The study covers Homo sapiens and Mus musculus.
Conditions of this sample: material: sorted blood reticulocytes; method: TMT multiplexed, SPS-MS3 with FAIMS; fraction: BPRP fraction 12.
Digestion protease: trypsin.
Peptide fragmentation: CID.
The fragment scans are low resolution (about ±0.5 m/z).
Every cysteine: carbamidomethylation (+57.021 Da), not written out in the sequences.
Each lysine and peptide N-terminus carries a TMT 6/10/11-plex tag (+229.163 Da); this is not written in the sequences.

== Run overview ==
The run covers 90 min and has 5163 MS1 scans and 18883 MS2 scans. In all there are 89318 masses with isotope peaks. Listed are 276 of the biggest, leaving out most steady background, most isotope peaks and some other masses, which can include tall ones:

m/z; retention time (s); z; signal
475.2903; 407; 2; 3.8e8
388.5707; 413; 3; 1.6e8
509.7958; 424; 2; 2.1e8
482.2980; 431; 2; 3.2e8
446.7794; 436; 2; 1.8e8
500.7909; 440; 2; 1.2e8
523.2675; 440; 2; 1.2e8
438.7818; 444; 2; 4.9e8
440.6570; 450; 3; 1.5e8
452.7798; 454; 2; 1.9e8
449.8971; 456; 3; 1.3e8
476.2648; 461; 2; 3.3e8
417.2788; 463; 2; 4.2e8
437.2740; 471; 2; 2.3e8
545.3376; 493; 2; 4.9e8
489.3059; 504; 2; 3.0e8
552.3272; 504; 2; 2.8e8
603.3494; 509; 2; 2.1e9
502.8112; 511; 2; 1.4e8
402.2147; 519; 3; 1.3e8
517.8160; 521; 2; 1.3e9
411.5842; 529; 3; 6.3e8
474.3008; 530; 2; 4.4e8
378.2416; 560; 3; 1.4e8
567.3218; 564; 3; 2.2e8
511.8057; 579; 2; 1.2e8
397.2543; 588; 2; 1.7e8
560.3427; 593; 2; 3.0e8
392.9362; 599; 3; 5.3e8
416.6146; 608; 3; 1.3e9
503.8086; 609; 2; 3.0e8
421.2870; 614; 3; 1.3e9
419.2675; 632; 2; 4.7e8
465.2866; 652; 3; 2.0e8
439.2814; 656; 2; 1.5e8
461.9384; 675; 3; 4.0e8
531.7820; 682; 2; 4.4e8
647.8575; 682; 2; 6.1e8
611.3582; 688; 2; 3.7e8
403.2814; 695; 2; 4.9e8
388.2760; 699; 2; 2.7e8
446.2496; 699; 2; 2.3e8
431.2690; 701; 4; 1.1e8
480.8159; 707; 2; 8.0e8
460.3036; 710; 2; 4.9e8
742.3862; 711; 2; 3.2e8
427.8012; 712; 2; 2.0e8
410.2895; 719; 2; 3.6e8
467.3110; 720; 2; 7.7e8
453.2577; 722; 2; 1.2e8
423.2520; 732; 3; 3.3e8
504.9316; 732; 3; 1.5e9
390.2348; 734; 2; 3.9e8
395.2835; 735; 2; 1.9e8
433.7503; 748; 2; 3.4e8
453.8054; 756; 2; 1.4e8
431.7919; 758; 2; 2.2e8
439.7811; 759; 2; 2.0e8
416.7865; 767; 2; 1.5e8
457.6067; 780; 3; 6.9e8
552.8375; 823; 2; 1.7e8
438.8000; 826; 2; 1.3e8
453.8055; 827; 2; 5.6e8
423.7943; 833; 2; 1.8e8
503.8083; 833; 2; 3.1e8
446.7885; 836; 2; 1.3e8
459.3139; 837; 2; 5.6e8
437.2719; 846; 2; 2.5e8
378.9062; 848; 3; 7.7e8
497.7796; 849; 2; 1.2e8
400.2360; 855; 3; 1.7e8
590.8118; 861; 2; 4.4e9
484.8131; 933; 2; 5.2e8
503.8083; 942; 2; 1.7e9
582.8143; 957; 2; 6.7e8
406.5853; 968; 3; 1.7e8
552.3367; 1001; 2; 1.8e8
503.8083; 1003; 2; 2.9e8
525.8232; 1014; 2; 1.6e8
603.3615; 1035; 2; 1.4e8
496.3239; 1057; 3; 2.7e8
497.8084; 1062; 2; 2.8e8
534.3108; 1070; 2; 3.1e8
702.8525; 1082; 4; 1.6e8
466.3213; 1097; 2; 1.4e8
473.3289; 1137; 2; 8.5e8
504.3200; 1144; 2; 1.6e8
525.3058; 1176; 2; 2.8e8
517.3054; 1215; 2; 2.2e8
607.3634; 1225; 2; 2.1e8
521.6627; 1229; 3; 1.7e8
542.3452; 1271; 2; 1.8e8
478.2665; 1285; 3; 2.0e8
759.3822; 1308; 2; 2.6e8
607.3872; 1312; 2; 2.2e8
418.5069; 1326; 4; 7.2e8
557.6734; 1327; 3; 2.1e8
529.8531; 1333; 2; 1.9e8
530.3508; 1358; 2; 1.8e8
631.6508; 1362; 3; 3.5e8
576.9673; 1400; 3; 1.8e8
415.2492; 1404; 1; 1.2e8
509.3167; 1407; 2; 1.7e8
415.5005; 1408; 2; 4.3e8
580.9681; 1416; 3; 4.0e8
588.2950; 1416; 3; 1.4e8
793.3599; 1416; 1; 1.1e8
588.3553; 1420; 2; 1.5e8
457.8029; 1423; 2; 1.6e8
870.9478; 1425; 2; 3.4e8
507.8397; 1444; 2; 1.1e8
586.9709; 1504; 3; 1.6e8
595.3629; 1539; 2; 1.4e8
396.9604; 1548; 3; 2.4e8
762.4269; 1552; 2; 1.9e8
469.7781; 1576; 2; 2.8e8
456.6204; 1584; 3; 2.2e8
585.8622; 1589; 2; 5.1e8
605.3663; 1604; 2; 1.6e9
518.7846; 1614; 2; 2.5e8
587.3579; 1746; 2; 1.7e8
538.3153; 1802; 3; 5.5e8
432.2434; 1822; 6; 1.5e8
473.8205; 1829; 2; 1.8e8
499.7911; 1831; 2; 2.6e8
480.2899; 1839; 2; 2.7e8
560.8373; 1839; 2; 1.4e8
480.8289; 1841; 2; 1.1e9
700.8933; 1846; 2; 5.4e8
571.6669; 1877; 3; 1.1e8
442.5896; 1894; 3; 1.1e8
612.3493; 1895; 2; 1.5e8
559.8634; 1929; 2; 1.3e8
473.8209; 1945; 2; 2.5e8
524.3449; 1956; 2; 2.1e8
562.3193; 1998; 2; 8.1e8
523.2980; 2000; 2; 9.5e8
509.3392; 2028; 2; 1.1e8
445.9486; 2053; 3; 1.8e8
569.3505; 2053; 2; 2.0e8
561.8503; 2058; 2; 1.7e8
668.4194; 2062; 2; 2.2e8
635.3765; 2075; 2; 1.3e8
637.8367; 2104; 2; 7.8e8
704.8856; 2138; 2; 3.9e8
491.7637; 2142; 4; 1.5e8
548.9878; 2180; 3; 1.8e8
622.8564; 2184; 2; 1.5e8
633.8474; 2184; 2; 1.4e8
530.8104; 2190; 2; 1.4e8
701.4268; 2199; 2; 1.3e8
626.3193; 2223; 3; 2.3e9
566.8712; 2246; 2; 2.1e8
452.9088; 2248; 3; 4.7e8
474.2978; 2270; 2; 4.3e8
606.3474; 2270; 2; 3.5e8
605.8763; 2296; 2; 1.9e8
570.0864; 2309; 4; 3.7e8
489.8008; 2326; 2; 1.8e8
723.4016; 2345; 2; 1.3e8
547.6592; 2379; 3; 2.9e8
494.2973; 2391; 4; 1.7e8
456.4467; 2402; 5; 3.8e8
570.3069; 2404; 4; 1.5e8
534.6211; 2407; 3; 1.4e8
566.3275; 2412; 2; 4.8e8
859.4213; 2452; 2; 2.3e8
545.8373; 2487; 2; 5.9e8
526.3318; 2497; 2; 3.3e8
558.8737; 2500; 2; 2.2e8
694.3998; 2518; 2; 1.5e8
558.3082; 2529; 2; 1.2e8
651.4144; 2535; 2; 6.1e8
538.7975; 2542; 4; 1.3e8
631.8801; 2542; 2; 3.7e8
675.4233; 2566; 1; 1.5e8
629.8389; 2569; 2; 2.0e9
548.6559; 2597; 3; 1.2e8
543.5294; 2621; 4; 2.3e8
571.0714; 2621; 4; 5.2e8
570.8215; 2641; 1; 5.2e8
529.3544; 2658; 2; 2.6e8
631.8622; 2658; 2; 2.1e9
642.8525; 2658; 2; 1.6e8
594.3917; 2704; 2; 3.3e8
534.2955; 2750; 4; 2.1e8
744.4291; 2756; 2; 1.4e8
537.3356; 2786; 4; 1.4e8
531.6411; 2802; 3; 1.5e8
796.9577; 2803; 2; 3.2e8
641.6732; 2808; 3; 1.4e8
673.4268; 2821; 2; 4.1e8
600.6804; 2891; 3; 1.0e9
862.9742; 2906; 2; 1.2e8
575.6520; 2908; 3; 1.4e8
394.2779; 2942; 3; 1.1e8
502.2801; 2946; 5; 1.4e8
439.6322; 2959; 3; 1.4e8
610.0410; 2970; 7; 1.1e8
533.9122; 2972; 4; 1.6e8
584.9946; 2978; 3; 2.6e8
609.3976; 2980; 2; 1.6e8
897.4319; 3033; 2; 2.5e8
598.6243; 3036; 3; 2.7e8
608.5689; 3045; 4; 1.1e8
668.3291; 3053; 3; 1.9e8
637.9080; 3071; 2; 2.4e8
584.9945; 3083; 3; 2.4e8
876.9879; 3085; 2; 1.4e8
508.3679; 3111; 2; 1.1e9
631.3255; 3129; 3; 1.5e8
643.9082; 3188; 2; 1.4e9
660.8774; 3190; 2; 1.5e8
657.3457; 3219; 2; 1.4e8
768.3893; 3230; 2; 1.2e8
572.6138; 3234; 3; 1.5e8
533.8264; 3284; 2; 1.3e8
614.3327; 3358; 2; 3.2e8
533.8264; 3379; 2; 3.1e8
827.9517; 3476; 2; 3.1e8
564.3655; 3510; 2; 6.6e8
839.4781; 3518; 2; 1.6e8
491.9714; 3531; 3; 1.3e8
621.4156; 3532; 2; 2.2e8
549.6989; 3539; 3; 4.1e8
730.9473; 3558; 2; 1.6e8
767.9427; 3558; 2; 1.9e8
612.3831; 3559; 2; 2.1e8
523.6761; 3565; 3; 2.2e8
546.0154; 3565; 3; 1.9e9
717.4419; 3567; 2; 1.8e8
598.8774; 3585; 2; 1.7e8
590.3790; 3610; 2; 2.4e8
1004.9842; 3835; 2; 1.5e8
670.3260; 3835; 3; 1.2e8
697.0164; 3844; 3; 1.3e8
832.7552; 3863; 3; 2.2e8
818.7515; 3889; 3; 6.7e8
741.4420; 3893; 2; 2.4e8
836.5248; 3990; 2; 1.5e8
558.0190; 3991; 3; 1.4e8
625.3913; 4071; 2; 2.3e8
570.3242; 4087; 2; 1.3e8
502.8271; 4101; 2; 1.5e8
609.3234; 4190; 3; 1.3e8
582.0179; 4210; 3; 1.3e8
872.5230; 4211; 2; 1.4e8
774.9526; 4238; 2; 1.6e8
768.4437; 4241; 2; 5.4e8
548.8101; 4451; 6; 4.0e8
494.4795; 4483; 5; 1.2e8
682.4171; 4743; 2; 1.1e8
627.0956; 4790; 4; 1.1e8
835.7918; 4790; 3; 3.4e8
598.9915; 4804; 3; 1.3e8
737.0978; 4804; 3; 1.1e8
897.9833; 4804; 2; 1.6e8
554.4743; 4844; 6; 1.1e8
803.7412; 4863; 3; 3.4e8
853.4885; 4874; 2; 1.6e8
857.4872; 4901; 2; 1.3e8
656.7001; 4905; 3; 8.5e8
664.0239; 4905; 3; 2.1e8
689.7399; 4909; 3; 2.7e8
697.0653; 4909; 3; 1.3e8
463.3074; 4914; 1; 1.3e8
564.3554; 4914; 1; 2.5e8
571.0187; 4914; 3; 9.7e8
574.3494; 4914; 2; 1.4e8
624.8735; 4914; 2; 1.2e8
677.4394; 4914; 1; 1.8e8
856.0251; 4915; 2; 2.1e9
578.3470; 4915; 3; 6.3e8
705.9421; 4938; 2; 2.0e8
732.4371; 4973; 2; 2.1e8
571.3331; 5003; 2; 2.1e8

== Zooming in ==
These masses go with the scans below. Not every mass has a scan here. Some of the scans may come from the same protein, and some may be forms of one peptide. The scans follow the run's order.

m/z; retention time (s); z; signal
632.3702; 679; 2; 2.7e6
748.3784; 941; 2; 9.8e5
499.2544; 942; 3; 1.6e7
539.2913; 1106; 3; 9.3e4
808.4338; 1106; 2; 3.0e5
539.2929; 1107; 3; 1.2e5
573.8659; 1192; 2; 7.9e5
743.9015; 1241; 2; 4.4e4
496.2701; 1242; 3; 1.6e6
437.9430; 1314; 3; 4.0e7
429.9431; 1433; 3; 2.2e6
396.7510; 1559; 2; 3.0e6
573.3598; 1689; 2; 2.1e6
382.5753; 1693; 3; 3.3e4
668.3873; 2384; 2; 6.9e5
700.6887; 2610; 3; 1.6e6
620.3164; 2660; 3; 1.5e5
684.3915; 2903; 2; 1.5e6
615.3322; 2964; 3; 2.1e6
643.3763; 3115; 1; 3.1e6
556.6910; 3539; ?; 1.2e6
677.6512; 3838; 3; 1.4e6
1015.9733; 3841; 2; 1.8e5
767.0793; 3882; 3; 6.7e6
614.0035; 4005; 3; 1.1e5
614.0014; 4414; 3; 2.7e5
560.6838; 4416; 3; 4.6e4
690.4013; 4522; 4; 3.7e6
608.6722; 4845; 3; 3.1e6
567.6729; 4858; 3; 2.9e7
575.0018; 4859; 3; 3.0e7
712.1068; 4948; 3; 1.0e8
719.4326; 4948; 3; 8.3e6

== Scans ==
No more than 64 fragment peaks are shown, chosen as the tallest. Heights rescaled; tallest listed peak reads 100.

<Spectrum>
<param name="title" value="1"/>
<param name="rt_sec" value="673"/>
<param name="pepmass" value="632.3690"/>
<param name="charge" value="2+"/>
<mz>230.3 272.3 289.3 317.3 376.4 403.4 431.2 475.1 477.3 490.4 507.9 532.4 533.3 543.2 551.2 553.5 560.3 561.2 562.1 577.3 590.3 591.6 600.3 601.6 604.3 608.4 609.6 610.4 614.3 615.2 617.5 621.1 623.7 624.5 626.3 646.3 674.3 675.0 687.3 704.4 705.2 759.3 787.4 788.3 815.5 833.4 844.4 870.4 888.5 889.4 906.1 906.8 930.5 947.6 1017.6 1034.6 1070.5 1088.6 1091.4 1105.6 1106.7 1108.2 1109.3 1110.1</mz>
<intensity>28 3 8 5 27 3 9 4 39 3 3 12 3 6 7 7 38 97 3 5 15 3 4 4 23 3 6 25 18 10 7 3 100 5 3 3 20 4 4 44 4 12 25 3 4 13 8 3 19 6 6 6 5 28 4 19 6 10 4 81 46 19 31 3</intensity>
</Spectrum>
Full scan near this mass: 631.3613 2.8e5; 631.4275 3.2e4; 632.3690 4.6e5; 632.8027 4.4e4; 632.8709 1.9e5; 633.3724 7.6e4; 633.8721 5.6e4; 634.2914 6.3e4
Candidate: SNENITK (confident, 99%)
What each peak is: 289.3 -> a1, 317.3 -> b1, 376.4 -> y1, 431.2 -> b2, 477.3 -> y2, 532.4 -> a3, 543.2 -> b3-17, 560.3 -> b3, 590.3 -> y3, 623.7 -> p-18(2+), 646.3 -> a4, 674.3 -> b4, 704.4 -> y4, 705.2 -> y4 iso1, 787.4 -> b5, 788.3 -> b5 iso1, 815.5 -> y5-18, 833.4 -> y5, 870.4 -> b6-18, 888.5 -> b6, 889.4 -> b6 iso1, 930.5 -> y6-17, 947.6 -> y6

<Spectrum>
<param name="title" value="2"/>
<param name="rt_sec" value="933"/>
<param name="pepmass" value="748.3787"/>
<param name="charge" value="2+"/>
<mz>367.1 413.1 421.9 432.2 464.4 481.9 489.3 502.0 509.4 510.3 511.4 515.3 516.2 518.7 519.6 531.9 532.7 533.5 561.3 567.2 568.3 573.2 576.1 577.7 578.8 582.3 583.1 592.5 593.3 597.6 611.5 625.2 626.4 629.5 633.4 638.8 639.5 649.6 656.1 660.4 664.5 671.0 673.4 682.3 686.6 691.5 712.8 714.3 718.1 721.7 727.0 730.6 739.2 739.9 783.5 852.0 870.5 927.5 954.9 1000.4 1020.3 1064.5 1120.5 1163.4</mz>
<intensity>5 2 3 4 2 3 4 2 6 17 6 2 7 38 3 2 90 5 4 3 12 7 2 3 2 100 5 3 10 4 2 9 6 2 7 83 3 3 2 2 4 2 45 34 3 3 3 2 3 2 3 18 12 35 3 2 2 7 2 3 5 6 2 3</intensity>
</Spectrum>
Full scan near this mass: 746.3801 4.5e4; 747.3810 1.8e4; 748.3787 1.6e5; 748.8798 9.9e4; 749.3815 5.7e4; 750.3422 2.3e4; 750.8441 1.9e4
Candidate: HETWSGHVISN (confident, 99%)
What each peak is: 432.2 -> y4, 532.7 -> b7(2+), 582.3 -> b8(2+), 638.8 -> b9(2+), 682.3 -> b10(2+), 739.2 -> p-18(2+), 783.5 -> b4, 870.5 -> b5, 927.5 -> b6, 1000.4 -> y9, 1064.5 -> b7

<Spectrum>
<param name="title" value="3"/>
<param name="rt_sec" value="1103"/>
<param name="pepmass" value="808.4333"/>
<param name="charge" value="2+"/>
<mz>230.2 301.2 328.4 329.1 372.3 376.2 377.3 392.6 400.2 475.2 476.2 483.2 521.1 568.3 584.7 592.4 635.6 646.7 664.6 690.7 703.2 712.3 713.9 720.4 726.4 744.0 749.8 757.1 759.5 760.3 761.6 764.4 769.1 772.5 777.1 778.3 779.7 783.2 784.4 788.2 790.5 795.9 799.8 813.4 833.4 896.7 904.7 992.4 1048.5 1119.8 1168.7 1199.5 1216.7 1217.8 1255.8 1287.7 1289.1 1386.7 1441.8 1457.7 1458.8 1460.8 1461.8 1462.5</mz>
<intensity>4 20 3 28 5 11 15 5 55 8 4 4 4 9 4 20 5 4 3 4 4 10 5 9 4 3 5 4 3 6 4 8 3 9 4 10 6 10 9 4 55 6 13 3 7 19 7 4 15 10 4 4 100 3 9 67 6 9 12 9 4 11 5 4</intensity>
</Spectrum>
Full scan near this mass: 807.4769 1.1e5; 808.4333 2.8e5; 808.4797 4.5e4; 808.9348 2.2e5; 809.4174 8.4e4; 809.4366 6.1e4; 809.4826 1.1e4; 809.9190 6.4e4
Candidate: VAPAGSAISNASGER (confident, 99%)
What each peak is: 301.2 -> a1, 329.1 -> b1, 372.3 -> a2, 400.2 -> b2, 568.3 -> b4, 712.3 -> b6, 720.4 -> y7, 799.8 -> p-18(2+), 833.4 -> y8, 896.7 -> b8, 1048.5 -> y11, 1119.8 -> y12, 1168.7 -> b11, 1199.5 -> y13-17, 1216.7 -> y13, 1217.8 -> y13 iso1, 1255.8 -> b12, 1287.7 -> y14, 1441.8 -> b14

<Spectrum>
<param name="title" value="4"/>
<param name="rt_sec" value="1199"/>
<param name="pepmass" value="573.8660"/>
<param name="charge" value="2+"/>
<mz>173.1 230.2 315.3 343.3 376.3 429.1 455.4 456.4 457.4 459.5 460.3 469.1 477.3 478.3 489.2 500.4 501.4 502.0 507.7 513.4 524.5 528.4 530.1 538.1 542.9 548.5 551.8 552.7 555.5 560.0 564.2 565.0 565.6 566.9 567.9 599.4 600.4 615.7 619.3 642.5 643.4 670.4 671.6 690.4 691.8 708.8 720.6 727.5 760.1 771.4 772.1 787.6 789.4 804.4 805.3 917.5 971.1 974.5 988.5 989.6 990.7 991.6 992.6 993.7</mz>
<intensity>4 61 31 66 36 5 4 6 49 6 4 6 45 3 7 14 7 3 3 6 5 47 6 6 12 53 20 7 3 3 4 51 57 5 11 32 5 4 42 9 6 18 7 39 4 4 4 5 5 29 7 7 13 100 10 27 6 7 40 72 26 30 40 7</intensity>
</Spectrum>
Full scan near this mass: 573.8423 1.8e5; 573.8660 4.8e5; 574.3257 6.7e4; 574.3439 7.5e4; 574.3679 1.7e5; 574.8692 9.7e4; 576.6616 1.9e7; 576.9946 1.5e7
Candidate: LNAAATK (confident, 99%)
What each peak is: 315.3 -> a1, 343.3 -> b1, 376.3 -> y1, 457.4 -> b2, 477.3 -> y2, 478.3 -> y2 iso1, 500.4 -> a3, 528.4 -> b3, 548.5 -> y3, 565.0 -> p-18(2+), 599.4 -> b4, 600.4 -> b4 iso1, 619.3 -> y4, 642.5 -> a5, 670.4 -> b5, 690.4 -> y5, 771.4 -> b6, 787.6 -> y6-17, 804.4 -> y6, 805.3 -> y6 iso1

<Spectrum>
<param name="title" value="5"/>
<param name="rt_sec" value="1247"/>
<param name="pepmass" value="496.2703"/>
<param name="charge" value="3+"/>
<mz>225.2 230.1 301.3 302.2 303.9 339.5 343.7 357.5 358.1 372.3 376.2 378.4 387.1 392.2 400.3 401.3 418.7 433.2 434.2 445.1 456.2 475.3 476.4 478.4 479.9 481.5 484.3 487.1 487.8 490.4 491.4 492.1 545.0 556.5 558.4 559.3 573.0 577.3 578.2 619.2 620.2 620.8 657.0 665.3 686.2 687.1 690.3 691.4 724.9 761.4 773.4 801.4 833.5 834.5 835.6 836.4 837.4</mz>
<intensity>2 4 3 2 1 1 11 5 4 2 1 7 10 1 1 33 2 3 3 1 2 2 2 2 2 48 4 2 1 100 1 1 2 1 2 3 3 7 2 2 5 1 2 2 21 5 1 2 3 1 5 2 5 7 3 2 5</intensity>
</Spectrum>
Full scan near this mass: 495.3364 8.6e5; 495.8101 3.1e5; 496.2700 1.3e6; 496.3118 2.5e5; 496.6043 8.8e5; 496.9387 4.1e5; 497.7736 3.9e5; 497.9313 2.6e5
Candidate: LSFHSPSAQQR (fairly confident, 85%) / anything else (doubtful, 15%)
What each peak is: 343.7 -> y6(2+), 387.1 -> y7(2+), 401.3 -> b5(2+), 490.4 -> p-18(3+), 559.3 -> b3-18, 573.0 -> y10(2+), 577.3 -> b3, 578.2 -> b3 iso1, 686.2 -> y6, 687.1 -> y6 iso1, 773.4 -> y7

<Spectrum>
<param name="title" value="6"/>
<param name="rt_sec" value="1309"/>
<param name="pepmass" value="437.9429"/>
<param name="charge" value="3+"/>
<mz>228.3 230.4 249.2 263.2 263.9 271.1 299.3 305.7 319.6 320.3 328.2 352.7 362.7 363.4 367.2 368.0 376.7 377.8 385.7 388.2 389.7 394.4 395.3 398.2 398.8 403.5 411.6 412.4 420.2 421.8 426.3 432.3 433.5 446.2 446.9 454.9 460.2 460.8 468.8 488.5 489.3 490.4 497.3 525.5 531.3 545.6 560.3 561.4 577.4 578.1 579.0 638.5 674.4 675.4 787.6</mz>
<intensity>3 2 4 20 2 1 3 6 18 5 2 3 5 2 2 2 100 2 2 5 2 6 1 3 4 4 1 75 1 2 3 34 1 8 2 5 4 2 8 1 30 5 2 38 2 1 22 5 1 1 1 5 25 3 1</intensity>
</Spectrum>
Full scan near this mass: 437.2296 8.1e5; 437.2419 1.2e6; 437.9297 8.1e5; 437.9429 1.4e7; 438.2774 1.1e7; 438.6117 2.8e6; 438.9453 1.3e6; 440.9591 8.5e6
Candidate: SAHLNALK (confident, 99%)
What each peak is: 263.2 -> b3(2+), 319.6 -> b4(2+), 376.7 -> b5(2+), 388.2 -> b2, 394.4 -> y5(2+), 412.4 -> b6(2+), 432.3 -> p-18(3+), 468.8 -> b7(2+), 489.3 -> y2, 490.4 -> y2 iso1, 497.3 -> a3, 525.5 -> b3, 560.3 -> y3, 561.4 -> y3 iso1, 638.5 -> b4, 674.4 -> y4, 675.4 -> y4 iso1

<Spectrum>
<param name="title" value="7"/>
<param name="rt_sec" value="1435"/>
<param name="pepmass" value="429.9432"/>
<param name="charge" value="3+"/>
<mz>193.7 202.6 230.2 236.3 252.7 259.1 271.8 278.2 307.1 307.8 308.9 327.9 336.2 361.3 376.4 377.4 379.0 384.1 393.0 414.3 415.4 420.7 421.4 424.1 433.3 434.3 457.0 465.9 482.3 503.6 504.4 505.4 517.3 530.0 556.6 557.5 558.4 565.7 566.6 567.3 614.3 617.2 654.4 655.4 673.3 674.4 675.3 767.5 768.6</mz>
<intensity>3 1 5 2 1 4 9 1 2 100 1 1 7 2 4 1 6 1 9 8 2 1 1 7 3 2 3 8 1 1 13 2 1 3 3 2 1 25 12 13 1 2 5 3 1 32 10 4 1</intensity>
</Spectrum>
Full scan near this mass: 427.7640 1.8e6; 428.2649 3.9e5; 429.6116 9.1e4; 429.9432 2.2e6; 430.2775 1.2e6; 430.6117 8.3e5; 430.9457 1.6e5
Candidate: RIDGLAGK (confident, 99%)
What each peak is: 193.7 -> b1(2+), 307.8 -> b3(2+), 336.2 -> b4(2+), 376.4 -> y1, 377.4 -> y1 iso1, 393.0 -> b5(2+), 424.1 -> p-18(3+), 433.3 -> y2, 457.0 -> b7(2+), 504.4 -> y3, 505.4 -> y3 iso1, 674.4 -> y5, 675.3 -> y5 iso1

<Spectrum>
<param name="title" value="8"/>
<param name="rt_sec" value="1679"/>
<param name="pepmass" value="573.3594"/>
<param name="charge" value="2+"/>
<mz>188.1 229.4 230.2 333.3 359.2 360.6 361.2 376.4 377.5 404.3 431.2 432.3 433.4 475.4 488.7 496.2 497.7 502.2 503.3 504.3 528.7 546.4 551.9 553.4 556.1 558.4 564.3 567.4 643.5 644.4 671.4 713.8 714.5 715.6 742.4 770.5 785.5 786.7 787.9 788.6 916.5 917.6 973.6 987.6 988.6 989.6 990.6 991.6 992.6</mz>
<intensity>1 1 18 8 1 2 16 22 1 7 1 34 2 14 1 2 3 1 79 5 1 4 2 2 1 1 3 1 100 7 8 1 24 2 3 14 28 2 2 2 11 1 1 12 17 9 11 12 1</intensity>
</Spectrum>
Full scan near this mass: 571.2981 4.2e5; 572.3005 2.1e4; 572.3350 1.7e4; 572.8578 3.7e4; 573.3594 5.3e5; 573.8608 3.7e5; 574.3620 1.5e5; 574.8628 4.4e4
Candidate: MAAPAVK (confident, 99%)
What each peak is: 333.3 -> a1, 361.2 -> b1, 376.4 -> y1, 377.5 -> y1 iso1, 404.3 -> a2, 432.3 -> b2, 433.4 -> b2 iso1, 475.4 -> y2, 503.3 -> b3, 504.3 -> b3 iso1, 546.4 -> y3, 564.3 -> p-18(2+), 643.5 -> y4, 644.4 -> y4 iso1, 671.4 -> b5, 714.5 -> y5, 715.6 -> y5 iso1, 742.4 -> a6, 770.5 -> b6, 785.5 -> y6

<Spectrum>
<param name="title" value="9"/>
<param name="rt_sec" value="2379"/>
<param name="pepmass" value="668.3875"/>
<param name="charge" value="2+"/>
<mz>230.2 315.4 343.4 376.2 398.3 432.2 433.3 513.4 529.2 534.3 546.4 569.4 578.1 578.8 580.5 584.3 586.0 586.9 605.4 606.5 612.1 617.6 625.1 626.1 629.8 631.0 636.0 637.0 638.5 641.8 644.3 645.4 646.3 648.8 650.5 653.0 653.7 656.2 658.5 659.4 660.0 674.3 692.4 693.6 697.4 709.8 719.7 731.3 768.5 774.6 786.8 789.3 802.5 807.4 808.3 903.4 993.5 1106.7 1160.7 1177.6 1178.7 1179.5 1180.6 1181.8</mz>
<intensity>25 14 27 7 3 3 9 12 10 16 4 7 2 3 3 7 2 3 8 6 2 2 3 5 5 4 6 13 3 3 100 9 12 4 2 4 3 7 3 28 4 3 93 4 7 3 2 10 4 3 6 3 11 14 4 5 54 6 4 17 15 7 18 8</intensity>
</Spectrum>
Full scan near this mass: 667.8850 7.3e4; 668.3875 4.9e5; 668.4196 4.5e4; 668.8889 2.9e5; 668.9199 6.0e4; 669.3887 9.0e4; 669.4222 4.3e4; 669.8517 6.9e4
Candidate: IWDSATGK (confident, 99%)
What each peak is: 315.4 -> a1, 343.4 -> b1, 376.2 -> y1, 433.3 -> y2, 529.2 -> b2, 534.3 -> y3, 605.4 -> y4, 644.3 -> b3, 645.4 -> b3 iso1, 659.4 -> p-18(2+), 674.3 -> y5-18, 692.4 -> y5, 693.6 -> y5 iso1, 731.3 -> b4, 789.3 -> y6-18, 802.5 -> b5, 807.4 -> y6, 808.3 -> y6 iso1, 903.4 -> b6, 993.5 -> y7

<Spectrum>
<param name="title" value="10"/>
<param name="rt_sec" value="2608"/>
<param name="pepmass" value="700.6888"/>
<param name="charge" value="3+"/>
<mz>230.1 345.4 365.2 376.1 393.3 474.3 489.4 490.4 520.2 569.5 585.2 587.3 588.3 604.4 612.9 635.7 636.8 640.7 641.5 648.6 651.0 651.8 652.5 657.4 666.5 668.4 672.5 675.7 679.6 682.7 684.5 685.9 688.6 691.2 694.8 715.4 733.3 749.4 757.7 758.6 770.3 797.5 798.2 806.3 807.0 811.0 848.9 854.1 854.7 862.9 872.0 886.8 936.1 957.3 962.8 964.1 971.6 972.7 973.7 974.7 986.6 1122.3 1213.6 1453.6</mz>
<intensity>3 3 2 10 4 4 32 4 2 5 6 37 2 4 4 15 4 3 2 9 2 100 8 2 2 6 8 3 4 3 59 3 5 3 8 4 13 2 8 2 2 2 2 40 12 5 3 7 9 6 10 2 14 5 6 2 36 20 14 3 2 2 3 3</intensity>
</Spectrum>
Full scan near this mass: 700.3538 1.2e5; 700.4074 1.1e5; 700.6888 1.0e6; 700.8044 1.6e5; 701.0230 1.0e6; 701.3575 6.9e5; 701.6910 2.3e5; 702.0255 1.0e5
Candidate: YSSVYGASVSDEDLK with a sodium ion in place of a proton (+21.982 Da); the site is not settled (fairly confident, 90%)
What each peak is: 365.2 -> a1, 376.1 -> y1, 393.3 -> b1, 489.4 -> y2, 490.4 -> y2 iso1, 587.3 -> y3-17, 588.3 -> y3-17 iso1, 604.4 -> y3, 684.5 -> b11(2+), 694.8 -> p-18(3+), 715.4 -> y4-18, 733.3 -> y4, 806.3 -> b13(2+), 811.0 -> y13(2+), 854.7 -> y14(2+), 862.9 -> b14(2+)

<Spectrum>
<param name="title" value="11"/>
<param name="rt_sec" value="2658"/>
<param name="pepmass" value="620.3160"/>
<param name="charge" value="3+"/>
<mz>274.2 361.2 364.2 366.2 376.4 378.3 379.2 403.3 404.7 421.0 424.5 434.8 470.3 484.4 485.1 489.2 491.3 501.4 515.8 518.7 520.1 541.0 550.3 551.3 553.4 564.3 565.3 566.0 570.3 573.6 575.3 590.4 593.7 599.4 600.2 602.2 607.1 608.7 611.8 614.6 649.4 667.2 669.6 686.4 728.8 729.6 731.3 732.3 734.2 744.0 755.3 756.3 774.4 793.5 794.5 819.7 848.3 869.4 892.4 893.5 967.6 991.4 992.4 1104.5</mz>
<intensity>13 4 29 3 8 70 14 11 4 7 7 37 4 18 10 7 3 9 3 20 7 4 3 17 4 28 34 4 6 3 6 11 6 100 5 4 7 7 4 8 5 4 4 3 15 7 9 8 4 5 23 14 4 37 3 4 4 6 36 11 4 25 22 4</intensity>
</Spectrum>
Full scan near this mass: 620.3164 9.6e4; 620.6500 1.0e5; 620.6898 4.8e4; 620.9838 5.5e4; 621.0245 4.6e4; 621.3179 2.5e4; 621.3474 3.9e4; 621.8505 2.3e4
Candidate: MQEHIVCLTDEVR (confident, 98%)
What each peak is: 274.2 -> y2, 361.2 -> b1, 378.3 -> b4(2+), 403.3 -> y3, 434.8 -> b5(2+), 484.4 -> b6(2+), 489.2 -> b2, 564.3 -> b7(2+), 590.4 -> a3, 614.6 -> p-18(3+), 728.8 -> b10(2+), 755.3 -> b4, 756.3 -> b4 iso1, 793.5 -> b11(2+), 892.4 -> y7, 893.5 -> y7 iso1, 967.6 -> b6, 991.4 -> y8, 1104.5 -> y9

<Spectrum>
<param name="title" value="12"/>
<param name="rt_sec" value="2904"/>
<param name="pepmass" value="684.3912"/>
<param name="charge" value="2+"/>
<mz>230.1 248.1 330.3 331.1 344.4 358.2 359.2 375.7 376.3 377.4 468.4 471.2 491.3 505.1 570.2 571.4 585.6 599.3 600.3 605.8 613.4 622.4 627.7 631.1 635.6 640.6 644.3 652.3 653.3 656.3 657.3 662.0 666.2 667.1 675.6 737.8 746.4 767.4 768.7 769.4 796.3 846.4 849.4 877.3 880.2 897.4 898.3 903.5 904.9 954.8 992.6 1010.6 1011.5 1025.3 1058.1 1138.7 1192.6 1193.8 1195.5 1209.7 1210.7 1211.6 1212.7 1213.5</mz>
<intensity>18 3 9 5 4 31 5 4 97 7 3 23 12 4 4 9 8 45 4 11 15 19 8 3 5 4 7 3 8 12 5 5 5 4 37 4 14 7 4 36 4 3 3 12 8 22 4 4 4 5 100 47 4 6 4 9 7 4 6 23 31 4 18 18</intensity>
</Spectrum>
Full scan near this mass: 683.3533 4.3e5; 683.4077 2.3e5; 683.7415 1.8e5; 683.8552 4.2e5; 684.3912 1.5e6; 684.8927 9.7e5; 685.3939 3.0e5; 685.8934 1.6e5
Candidate: QLQFMDK (confident, 99%)
What each peak is: 330.3 -> a1, 358.2 -> b1, 376.3 -> y1, 377.4 -> y1 iso1, 471.2 -> b2, 491.3 -> y2, 571.4 -> a3, 599.3 -> b3, 600.3 -> b3 iso1, 622.4 -> y3, 675.6 -> p-18(2+), 746.4 -> b4, 769.4 -> y4, 897.4 -> y5, 898.3 -> y5 iso1, 992.6 -> b6, 1010.6 -> y6, 1011.5 -> y6 iso1

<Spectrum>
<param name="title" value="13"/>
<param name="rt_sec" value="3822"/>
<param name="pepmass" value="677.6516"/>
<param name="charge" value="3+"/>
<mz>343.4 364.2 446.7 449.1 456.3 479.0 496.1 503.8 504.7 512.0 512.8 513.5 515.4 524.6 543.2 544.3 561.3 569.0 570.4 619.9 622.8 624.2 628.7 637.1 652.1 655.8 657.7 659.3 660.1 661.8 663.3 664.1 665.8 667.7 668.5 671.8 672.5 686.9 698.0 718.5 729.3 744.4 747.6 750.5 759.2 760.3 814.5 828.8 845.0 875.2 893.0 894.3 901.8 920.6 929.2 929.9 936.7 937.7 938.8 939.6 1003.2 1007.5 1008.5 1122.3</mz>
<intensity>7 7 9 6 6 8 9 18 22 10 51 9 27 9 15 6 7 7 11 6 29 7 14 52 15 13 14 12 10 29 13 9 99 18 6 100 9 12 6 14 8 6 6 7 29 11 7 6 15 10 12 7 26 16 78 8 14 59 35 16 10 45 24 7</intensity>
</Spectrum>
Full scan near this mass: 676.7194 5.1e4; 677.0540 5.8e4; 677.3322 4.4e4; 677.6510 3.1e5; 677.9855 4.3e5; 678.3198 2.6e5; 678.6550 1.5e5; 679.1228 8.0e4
Candidate: LISWYDNEYGYSNR plus a sodium ion in place of a proton (+21.982 Da), site not determined (fairly confident, 90%)
What each peak is: 343.4 -> b1, 446.7 -> y7-18(2+) or b5(2+), 456.3 -> b2, 512.8 -> y8(2+), 515.4 -> a3, 543.2 -> b3, 544.3 -> b3 iso1, 570.4 -> y9(2+), 637.1 -> b8(2+), 652.1 -> y10(2+), 671.8 -> p-18(3+), 718.5 -> b9(2+), 729.3 -> b4, 759.2 -> y6, 760.3 -> y6 iso1, 845.0 -> y13(2+), 929.2 -> b13(2+), 1007.5 -> b6, 1008.5 -> b6 iso1, 1122.3 -> y9-17

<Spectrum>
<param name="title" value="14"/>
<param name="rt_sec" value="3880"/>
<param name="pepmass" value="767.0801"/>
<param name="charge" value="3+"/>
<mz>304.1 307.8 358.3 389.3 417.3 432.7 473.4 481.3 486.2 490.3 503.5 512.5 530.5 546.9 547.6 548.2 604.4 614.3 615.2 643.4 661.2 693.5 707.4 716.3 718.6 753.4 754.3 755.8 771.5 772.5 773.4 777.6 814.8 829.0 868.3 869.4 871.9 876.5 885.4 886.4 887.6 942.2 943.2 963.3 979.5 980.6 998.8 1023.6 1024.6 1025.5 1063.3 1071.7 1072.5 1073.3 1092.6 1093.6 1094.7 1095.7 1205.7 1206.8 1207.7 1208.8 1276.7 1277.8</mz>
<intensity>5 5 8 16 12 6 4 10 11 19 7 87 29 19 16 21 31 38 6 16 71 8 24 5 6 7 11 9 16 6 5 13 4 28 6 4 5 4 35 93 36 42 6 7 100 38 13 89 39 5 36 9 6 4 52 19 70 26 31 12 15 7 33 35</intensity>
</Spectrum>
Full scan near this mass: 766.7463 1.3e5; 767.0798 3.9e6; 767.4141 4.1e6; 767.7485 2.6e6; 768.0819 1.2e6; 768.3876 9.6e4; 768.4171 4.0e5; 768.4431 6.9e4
Candidate: QQQYSDLLAHDQLLLER (confident, 99%)
What each peak is: 304.1 -> y2, 358.3 -> b1, 389.3 -> b4(2+), 417.3 -> y3, 486.2 -> b2, 490.3 -> b6(2+), 503.5 -> y8-18(2+), 512.5 -> y8(2+), 530.5 -> y4, 546.9 -> b7(2+), 548.2 -> y9(2+), 604.4 -> y10(2+), 614.3 -> b3, 615.2 -> b3 iso1, 643.4 -> y5, 661.2 -> y11(2+), 707.4 -> b10(2+), 718.6 -> y12(2+), 755.8 -> b11-18(2+), 771.5 -> y6, 772.5 -> y6 iso1, 777.6 -> b4, 829.0 -> b12(2+), 876.5 -> b13-18(2+), 885.4 -> b13(2+), 886.4 -> y7, 942.2 -> b14(2+), 979.5 -> b6, 980.6 -> b6 iso1, 998.8 -> b15(2+), 1023.6 -> y8, 1024.6 -> y8 iso1, 1063.3 -> b16(2+), 1092.6 -> b7, 1093.6 -> b7 iso1, 1094.7 -> y9, 1095.7 -> y9 iso1, 1205.7 -> b8, 1206.8 -> b8 iso1, 1207.7 -> y10, 1208.8 -> y10 iso1, 1276.7 -> b9

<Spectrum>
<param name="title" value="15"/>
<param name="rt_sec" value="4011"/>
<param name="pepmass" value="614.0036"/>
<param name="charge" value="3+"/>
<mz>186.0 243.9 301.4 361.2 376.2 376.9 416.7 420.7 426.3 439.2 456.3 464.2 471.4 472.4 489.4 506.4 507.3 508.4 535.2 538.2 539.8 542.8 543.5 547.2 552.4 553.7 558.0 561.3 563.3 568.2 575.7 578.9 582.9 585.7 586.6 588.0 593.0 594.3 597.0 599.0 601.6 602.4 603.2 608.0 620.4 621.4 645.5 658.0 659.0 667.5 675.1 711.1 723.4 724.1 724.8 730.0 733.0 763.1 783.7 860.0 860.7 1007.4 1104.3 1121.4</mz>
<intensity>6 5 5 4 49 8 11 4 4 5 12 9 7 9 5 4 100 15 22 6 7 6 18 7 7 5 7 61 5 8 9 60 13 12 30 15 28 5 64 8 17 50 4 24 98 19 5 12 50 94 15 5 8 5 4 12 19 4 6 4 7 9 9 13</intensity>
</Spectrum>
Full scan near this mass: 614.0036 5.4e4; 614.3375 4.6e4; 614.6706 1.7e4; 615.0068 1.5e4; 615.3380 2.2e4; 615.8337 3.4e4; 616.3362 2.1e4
Candidate: LLSDSDM[Oxidation]NVLMK (confident, 99%)
What each peak is: 376.2 -> y1, 456.3 -> b2, 489.4 -> y2-18, 507.3 -> y2, 508.4 -> y2 iso1, 543.5 -> b3, 552.4 -> b8-18(2+), 561.3 -> b8(2+), 582.9 -> y8-18(2+), 602.4 -> y3-18, 608.0 -> p-18(3+), 620.4 -> y3, 621.4 -> y3 iso1, 667.5 -> b10(2+), 733.0 -> b11(2+), 1007.4 -> b7, 1121.4 -> b8

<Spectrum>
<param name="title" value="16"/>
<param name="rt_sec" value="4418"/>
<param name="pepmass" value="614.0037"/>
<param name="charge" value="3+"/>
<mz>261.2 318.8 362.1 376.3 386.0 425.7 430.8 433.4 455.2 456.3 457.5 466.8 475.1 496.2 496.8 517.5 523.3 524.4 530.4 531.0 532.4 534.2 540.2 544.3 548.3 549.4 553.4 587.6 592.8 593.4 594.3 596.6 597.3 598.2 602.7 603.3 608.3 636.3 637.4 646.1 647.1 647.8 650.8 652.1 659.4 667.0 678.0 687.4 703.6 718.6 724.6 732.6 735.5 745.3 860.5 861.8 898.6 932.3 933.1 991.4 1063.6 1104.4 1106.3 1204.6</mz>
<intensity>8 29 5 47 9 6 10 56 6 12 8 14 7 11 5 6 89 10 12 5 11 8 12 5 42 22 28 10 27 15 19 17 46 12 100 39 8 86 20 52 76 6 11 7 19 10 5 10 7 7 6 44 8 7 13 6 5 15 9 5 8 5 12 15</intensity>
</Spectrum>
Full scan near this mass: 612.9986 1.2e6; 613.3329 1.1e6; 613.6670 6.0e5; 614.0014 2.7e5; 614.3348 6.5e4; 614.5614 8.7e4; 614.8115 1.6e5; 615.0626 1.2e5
Same precursor as scan 15, but 7 min later. A modification may sit on another residue here, which would move the fragments between the two sites. Shared peaks include that scan's b2, b11(2+) and y1.
Candidate: LLSDSDMNVLM[Oxidation]K (confident, 99%)
What each peak is: 318.8 -> y3(2+), 376.3 -> y1, 430.8 -> b6(2+), 456.3 -> b2, 496.2 -> b7(2+), 523.3 -> y2, 524.4 -> y2 iso1, 544.3 -> b8-18(2+), 548.3 -> y7(2+), 553.4 -> b8(2+), 602.7 -> b9(2+), 636.3 -> y3, 637.4 -> y3 iso1, 659.4 -> b10(2+), 732.6 -> b11(2+), 735.5 -> y4, 745.3 -> b5, 860.5 -> b6, 991.4 -> b7, 1204.6 -> b9

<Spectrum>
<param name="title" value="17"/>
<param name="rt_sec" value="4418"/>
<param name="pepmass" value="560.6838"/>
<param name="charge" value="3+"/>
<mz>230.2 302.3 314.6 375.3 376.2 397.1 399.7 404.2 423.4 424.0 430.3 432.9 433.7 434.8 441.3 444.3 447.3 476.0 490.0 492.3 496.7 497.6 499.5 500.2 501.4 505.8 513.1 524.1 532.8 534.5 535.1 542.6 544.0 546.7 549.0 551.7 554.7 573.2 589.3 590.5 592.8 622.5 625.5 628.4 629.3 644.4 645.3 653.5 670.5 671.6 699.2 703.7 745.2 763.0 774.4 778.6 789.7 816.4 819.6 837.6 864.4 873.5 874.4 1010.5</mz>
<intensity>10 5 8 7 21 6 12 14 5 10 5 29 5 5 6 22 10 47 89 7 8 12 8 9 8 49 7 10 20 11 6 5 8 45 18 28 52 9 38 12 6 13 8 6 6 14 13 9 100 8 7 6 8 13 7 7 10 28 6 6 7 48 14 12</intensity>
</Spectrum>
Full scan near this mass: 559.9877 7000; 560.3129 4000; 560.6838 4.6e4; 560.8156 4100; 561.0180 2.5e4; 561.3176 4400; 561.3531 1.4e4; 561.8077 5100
Candidate: TLLLHGNIITSLR (confident, 99%)
What each peak is: 399.7 -> y7-18(2+), 404.2 -> b5(2+), 432.9 -> b6(2+), 444.3 -> b2, 490.0 -> b7(2+), 496.7 -> y9-18(2+), 505.8 -> y9(2+), 546.7 -> b8(2+), 554.7 -> p-18(3+), 589.3 -> y5, 644.4 -> b10-18(2+), 653.5 -> b10(2+), 670.5 -> b4, 671.6 -> b4 iso1, 816.4 -> y7, 864.4 -> b6, 873.5 -> y8, 874.4 -> y8 iso1, 1010.5 -> y9

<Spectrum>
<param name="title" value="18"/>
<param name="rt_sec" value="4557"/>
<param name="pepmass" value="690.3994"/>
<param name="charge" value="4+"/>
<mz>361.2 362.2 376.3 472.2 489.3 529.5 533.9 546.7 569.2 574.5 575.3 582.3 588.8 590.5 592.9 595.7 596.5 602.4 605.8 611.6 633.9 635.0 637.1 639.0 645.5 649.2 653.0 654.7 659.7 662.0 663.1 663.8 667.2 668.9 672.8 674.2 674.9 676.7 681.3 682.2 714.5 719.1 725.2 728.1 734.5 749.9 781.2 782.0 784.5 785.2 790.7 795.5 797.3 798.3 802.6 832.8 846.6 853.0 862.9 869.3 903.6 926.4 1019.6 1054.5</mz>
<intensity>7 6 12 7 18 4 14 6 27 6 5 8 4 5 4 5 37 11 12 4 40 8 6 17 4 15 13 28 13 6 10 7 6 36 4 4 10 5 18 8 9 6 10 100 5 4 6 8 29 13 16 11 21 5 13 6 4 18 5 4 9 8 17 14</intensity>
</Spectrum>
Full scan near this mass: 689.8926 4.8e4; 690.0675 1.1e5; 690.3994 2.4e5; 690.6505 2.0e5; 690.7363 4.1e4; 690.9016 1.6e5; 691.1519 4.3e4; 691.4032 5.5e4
Candidate: QNPLDEQHIFQLPVRPAAVK (confident, 99%)
What each peak is: 376.3 -> y1, 472.2 -> b2, 533.9 -> y8(2+), 569.2 -> b3, 596.5 -> b8(2+), 653.0 -> b9(2+), 654.7 -> y10(2+) or y15(3+), 714.5 -> y5, 728.1 -> y11(2+), 784.5 -> y12(2+), 790.7 -> b11(2+), 797.3 -> b5, 798.3 -> b5 iso1, 853.0 -> y13(2+), 926.4 -> b6, 1054.5 -> b7

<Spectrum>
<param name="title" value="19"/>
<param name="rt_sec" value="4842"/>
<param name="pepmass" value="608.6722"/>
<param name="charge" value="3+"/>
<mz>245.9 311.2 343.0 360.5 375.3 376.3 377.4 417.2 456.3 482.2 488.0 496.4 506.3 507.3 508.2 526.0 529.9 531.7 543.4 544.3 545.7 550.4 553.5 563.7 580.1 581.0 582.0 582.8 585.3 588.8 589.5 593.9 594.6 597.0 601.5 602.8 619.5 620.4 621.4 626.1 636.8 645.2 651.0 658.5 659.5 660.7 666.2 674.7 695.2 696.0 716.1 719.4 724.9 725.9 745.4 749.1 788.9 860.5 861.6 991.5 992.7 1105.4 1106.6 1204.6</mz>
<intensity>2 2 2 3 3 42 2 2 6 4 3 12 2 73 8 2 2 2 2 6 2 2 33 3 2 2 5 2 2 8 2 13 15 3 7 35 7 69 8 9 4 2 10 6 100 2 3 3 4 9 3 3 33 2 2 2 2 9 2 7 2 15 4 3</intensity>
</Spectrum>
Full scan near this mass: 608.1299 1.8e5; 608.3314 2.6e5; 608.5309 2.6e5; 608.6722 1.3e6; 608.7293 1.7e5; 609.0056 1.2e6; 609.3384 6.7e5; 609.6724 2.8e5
Compared with scan 15, this peptide measures about 15.99 Da lighter. The peaks in common include scan 15's b2, b3, y1, y2 and y3. Moved by the same mass, divided by the ion's charge: that scan's b7 to 991.5, b8 to 1105.4, b8(2+) to 553.5, b10(2+) to 659.5, b11(2+) to 724.9.
Candidate: LLSDSDMNVLMK (confident, 99%)
What each peak is: 376.3 -> y1, 377.4 -> y1 iso1, 417.2 -> y5(2+), 456.3 -> b2, 496.4 -> b7(2+), 507.3 -> y2, 508.2 -> y2 iso1, 543.4 -> b3, 544.3 -> b8-18(2+), 553.5 -> b8(2+), 593.9 -> b9-18(2+), 620.4 -> y3, 621.4 -> y3 iso1, 658.5 -> b4, 659.5 -> b10(2+), 719.4 -> y4, 724.9 -> b11(2+), 745.4 -> b5, 860.5 -> b6, 861.6 -> b6 iso1, 991.5 -> b7, 992.7 -> b7 iso1, 1105.4 -> b8, 1106.6 -> b8 iso1, 1204.6 -> b9

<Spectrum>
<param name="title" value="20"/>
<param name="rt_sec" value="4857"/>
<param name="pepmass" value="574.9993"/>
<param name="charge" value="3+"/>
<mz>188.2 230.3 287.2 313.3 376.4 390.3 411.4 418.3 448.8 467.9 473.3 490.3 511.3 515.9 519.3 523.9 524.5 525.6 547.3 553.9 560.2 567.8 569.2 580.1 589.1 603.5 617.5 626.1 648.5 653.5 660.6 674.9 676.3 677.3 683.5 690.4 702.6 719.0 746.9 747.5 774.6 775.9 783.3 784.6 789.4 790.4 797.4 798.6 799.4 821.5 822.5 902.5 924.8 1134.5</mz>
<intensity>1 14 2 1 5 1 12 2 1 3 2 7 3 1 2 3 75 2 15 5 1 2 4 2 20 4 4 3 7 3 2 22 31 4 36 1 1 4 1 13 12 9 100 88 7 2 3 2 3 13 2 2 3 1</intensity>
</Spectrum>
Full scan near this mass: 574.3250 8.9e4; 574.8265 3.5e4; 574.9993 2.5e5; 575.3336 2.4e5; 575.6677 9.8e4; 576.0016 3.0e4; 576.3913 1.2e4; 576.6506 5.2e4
Candidate: no reliable match

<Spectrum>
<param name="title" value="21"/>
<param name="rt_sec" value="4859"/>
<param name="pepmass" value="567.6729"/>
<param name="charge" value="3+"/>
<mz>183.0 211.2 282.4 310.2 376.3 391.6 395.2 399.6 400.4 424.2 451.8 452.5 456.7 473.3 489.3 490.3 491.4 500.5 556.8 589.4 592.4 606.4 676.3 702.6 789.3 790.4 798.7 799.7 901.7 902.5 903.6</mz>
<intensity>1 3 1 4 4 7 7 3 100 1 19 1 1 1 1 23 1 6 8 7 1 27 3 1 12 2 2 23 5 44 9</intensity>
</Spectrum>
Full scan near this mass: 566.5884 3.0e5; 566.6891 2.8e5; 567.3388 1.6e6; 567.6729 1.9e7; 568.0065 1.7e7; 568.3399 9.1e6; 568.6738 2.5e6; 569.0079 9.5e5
Candidate: GMEELIPLVNK (confident, 99%)
What each peak is: 376.3 -> y1, 395.2 -> b5(2+), 400.4 -> y5(2+), 451.8 -> b6(2+), 490.3 -> y2, 491.4 -> y2 iso1, 500.5 -> b7(2+), 556.8 -> b8(2+), 589.4 -> y3, 606.4 -> b9(2+), 676.3 -> b4, 789.3 -> b5, 790.4 -> b5 iso1, 799.7 -> y5, 902.5 -> b6, 903.6 -> b6 iso1

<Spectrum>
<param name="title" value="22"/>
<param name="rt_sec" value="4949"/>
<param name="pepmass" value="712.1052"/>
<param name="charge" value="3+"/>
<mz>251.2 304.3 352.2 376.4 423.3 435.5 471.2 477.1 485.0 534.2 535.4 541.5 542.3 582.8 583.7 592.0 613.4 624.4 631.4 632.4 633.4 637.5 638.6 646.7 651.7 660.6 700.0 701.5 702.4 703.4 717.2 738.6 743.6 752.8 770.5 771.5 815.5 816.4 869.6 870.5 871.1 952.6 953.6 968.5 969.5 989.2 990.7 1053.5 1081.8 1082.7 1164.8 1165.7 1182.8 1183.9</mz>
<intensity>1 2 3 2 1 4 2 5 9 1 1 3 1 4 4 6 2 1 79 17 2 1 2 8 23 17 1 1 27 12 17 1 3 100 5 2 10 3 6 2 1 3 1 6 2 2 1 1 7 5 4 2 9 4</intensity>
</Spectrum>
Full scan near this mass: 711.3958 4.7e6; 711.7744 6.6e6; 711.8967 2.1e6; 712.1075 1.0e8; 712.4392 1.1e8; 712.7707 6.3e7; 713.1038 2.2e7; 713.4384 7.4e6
Candidate: LQAVEVVITHLAPGTK (confident, 99%)
What each peak is: 376.4 -> y1, 485.0 -> b7(2+), 541.5 -> b8(2+), 592.0 -> b9(2+), 631.4 -> y4, 632.4 -> y4 iso1, 651.7 -> b10-18(2+), 660.6 -> b10(2+), 702.4 -> y5, 703.4 -> y5 iso1, 717.2 -> b11(2+), 743.6 -> b12-18(2+), 752.8 -> b12(2+), 770.5 -> b5, 771.5 -> b5 iso1, 815.5 -> y6, 816.4 -> y6 iso1, 869.6 -> b6, 870.5 -> b6 iso1, 952.6 -> y7, 953.6 -> y7 iso1, 968.5 -> b7, 969.5 -> b7 iso1, 1081.8 -> b8, 1082.7 -> b8 iso1, 1164.8 -> b9-18, 1182.8 -> b9, 1183.9 -> b9 iso1

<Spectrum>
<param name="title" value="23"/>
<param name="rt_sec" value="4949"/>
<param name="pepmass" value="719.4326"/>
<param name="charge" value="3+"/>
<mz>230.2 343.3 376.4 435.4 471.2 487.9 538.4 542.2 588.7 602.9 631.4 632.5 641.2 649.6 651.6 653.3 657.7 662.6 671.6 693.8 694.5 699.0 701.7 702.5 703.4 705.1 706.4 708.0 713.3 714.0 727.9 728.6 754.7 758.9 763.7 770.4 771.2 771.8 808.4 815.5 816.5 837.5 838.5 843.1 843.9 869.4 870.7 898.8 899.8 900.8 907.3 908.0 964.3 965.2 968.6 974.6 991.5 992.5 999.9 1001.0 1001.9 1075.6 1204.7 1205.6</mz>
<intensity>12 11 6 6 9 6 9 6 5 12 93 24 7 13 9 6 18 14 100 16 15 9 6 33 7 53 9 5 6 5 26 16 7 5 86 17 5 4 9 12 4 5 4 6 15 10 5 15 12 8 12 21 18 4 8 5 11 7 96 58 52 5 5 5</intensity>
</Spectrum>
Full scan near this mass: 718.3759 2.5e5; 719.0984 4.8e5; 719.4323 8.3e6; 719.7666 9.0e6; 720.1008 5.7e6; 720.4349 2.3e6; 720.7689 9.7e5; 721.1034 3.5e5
Candidate: unknown

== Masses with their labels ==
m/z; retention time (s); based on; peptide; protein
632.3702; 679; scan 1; SNENITK; Gvin1
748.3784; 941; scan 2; HETWSGHVISN; Carhsp1
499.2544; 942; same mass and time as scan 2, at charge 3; HETWSGHVISN; Carhsp1
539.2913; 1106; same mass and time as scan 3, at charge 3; VAPAGSAISNASGER; Mib1
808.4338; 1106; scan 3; VAPAGSAISNASGER; Mib1
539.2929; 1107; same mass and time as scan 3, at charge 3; VAPAGSAISNASGER; Mib1
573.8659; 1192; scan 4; LNAAATK; Cep97
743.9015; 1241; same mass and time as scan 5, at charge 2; LSFHSPSAQQR; Kif13b
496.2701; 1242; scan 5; LSFHSPSAQQR; Kif13b
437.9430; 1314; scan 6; SAHLNALK; Ncapd2
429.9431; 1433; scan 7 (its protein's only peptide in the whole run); RIDGLAGK; Kcnn4 (rests on one peptide)
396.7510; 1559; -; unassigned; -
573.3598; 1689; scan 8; MAAPAVK; Kif13b
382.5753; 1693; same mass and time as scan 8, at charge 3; MAAPAVK; Kif13b
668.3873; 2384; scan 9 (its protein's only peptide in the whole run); IWDSATGK; Apaf1 (rests on one peptide)
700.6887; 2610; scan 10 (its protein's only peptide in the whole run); YSSVYGASVSDEDLK and a sodium ion in place of a proton (+21.982 Da), position not fixed by the fragments; Chchd3 (rests on one peptide)
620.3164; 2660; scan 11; MQEHIVCLTDEVR; Cep97
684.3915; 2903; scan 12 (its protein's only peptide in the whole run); QLQFMDK; Haus7 (rests on one peptide)
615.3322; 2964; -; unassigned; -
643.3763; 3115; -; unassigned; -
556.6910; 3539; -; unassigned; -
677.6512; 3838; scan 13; LISWYDNEYGYSNR, carrying a sodium ion in place of a proton (+21.982 Da) at an undetermined site; Gapdh
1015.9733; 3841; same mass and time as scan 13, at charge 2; LISWYDNEYGYSNR plus a sodium ion in place of a proton (+21.982 Da), site not determined; Gapdh
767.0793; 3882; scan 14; QQQYSDLLAHDQLLLER; Inpp5d
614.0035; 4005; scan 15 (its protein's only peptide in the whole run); LLSDSDM[Oxidation]NVLMK; Armc8 (rests on one peptide)
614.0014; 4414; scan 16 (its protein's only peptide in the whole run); LLSDSDMNVLM[Oxidation]K; Armc8 (rests on one peptide)
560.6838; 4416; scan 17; TLLLHGNIITSLR; Cep97
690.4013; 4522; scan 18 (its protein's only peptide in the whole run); QNPLDEQHIFQLPVRPAAVK; Zwilch (rests on one peptide)
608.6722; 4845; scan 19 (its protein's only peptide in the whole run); LLSDSDMNVLMK; Armc8 (rests on one peptide)
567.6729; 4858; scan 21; GMEELIPLVNK; Dnm2
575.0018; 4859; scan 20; unassigned; -
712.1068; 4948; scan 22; LQAVEVVITHLAPGTK; Carhsp1
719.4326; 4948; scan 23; unassigned; -

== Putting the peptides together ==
- Scans 2 and 22: 2 peptides of Calcium-regulated heat stable protein 1 (Carhsp1, Q9CR86). These scans cover residues 122-148 of its 148 residues.
- Scans 4, 11 and 17: 3 peptides of Centrosomal protein of 97 kDa (Cep97, Q9CZ62). These scans cover residues 150-162, 550-556 and 585-597 of its 856 residues.
- Scans 5 and 8: 2 peptides of Kinesin family member 13B (Kif13b, A0A286YCV9). These scans cover residues 657-667 and 1525-1531 of its 1847 residues.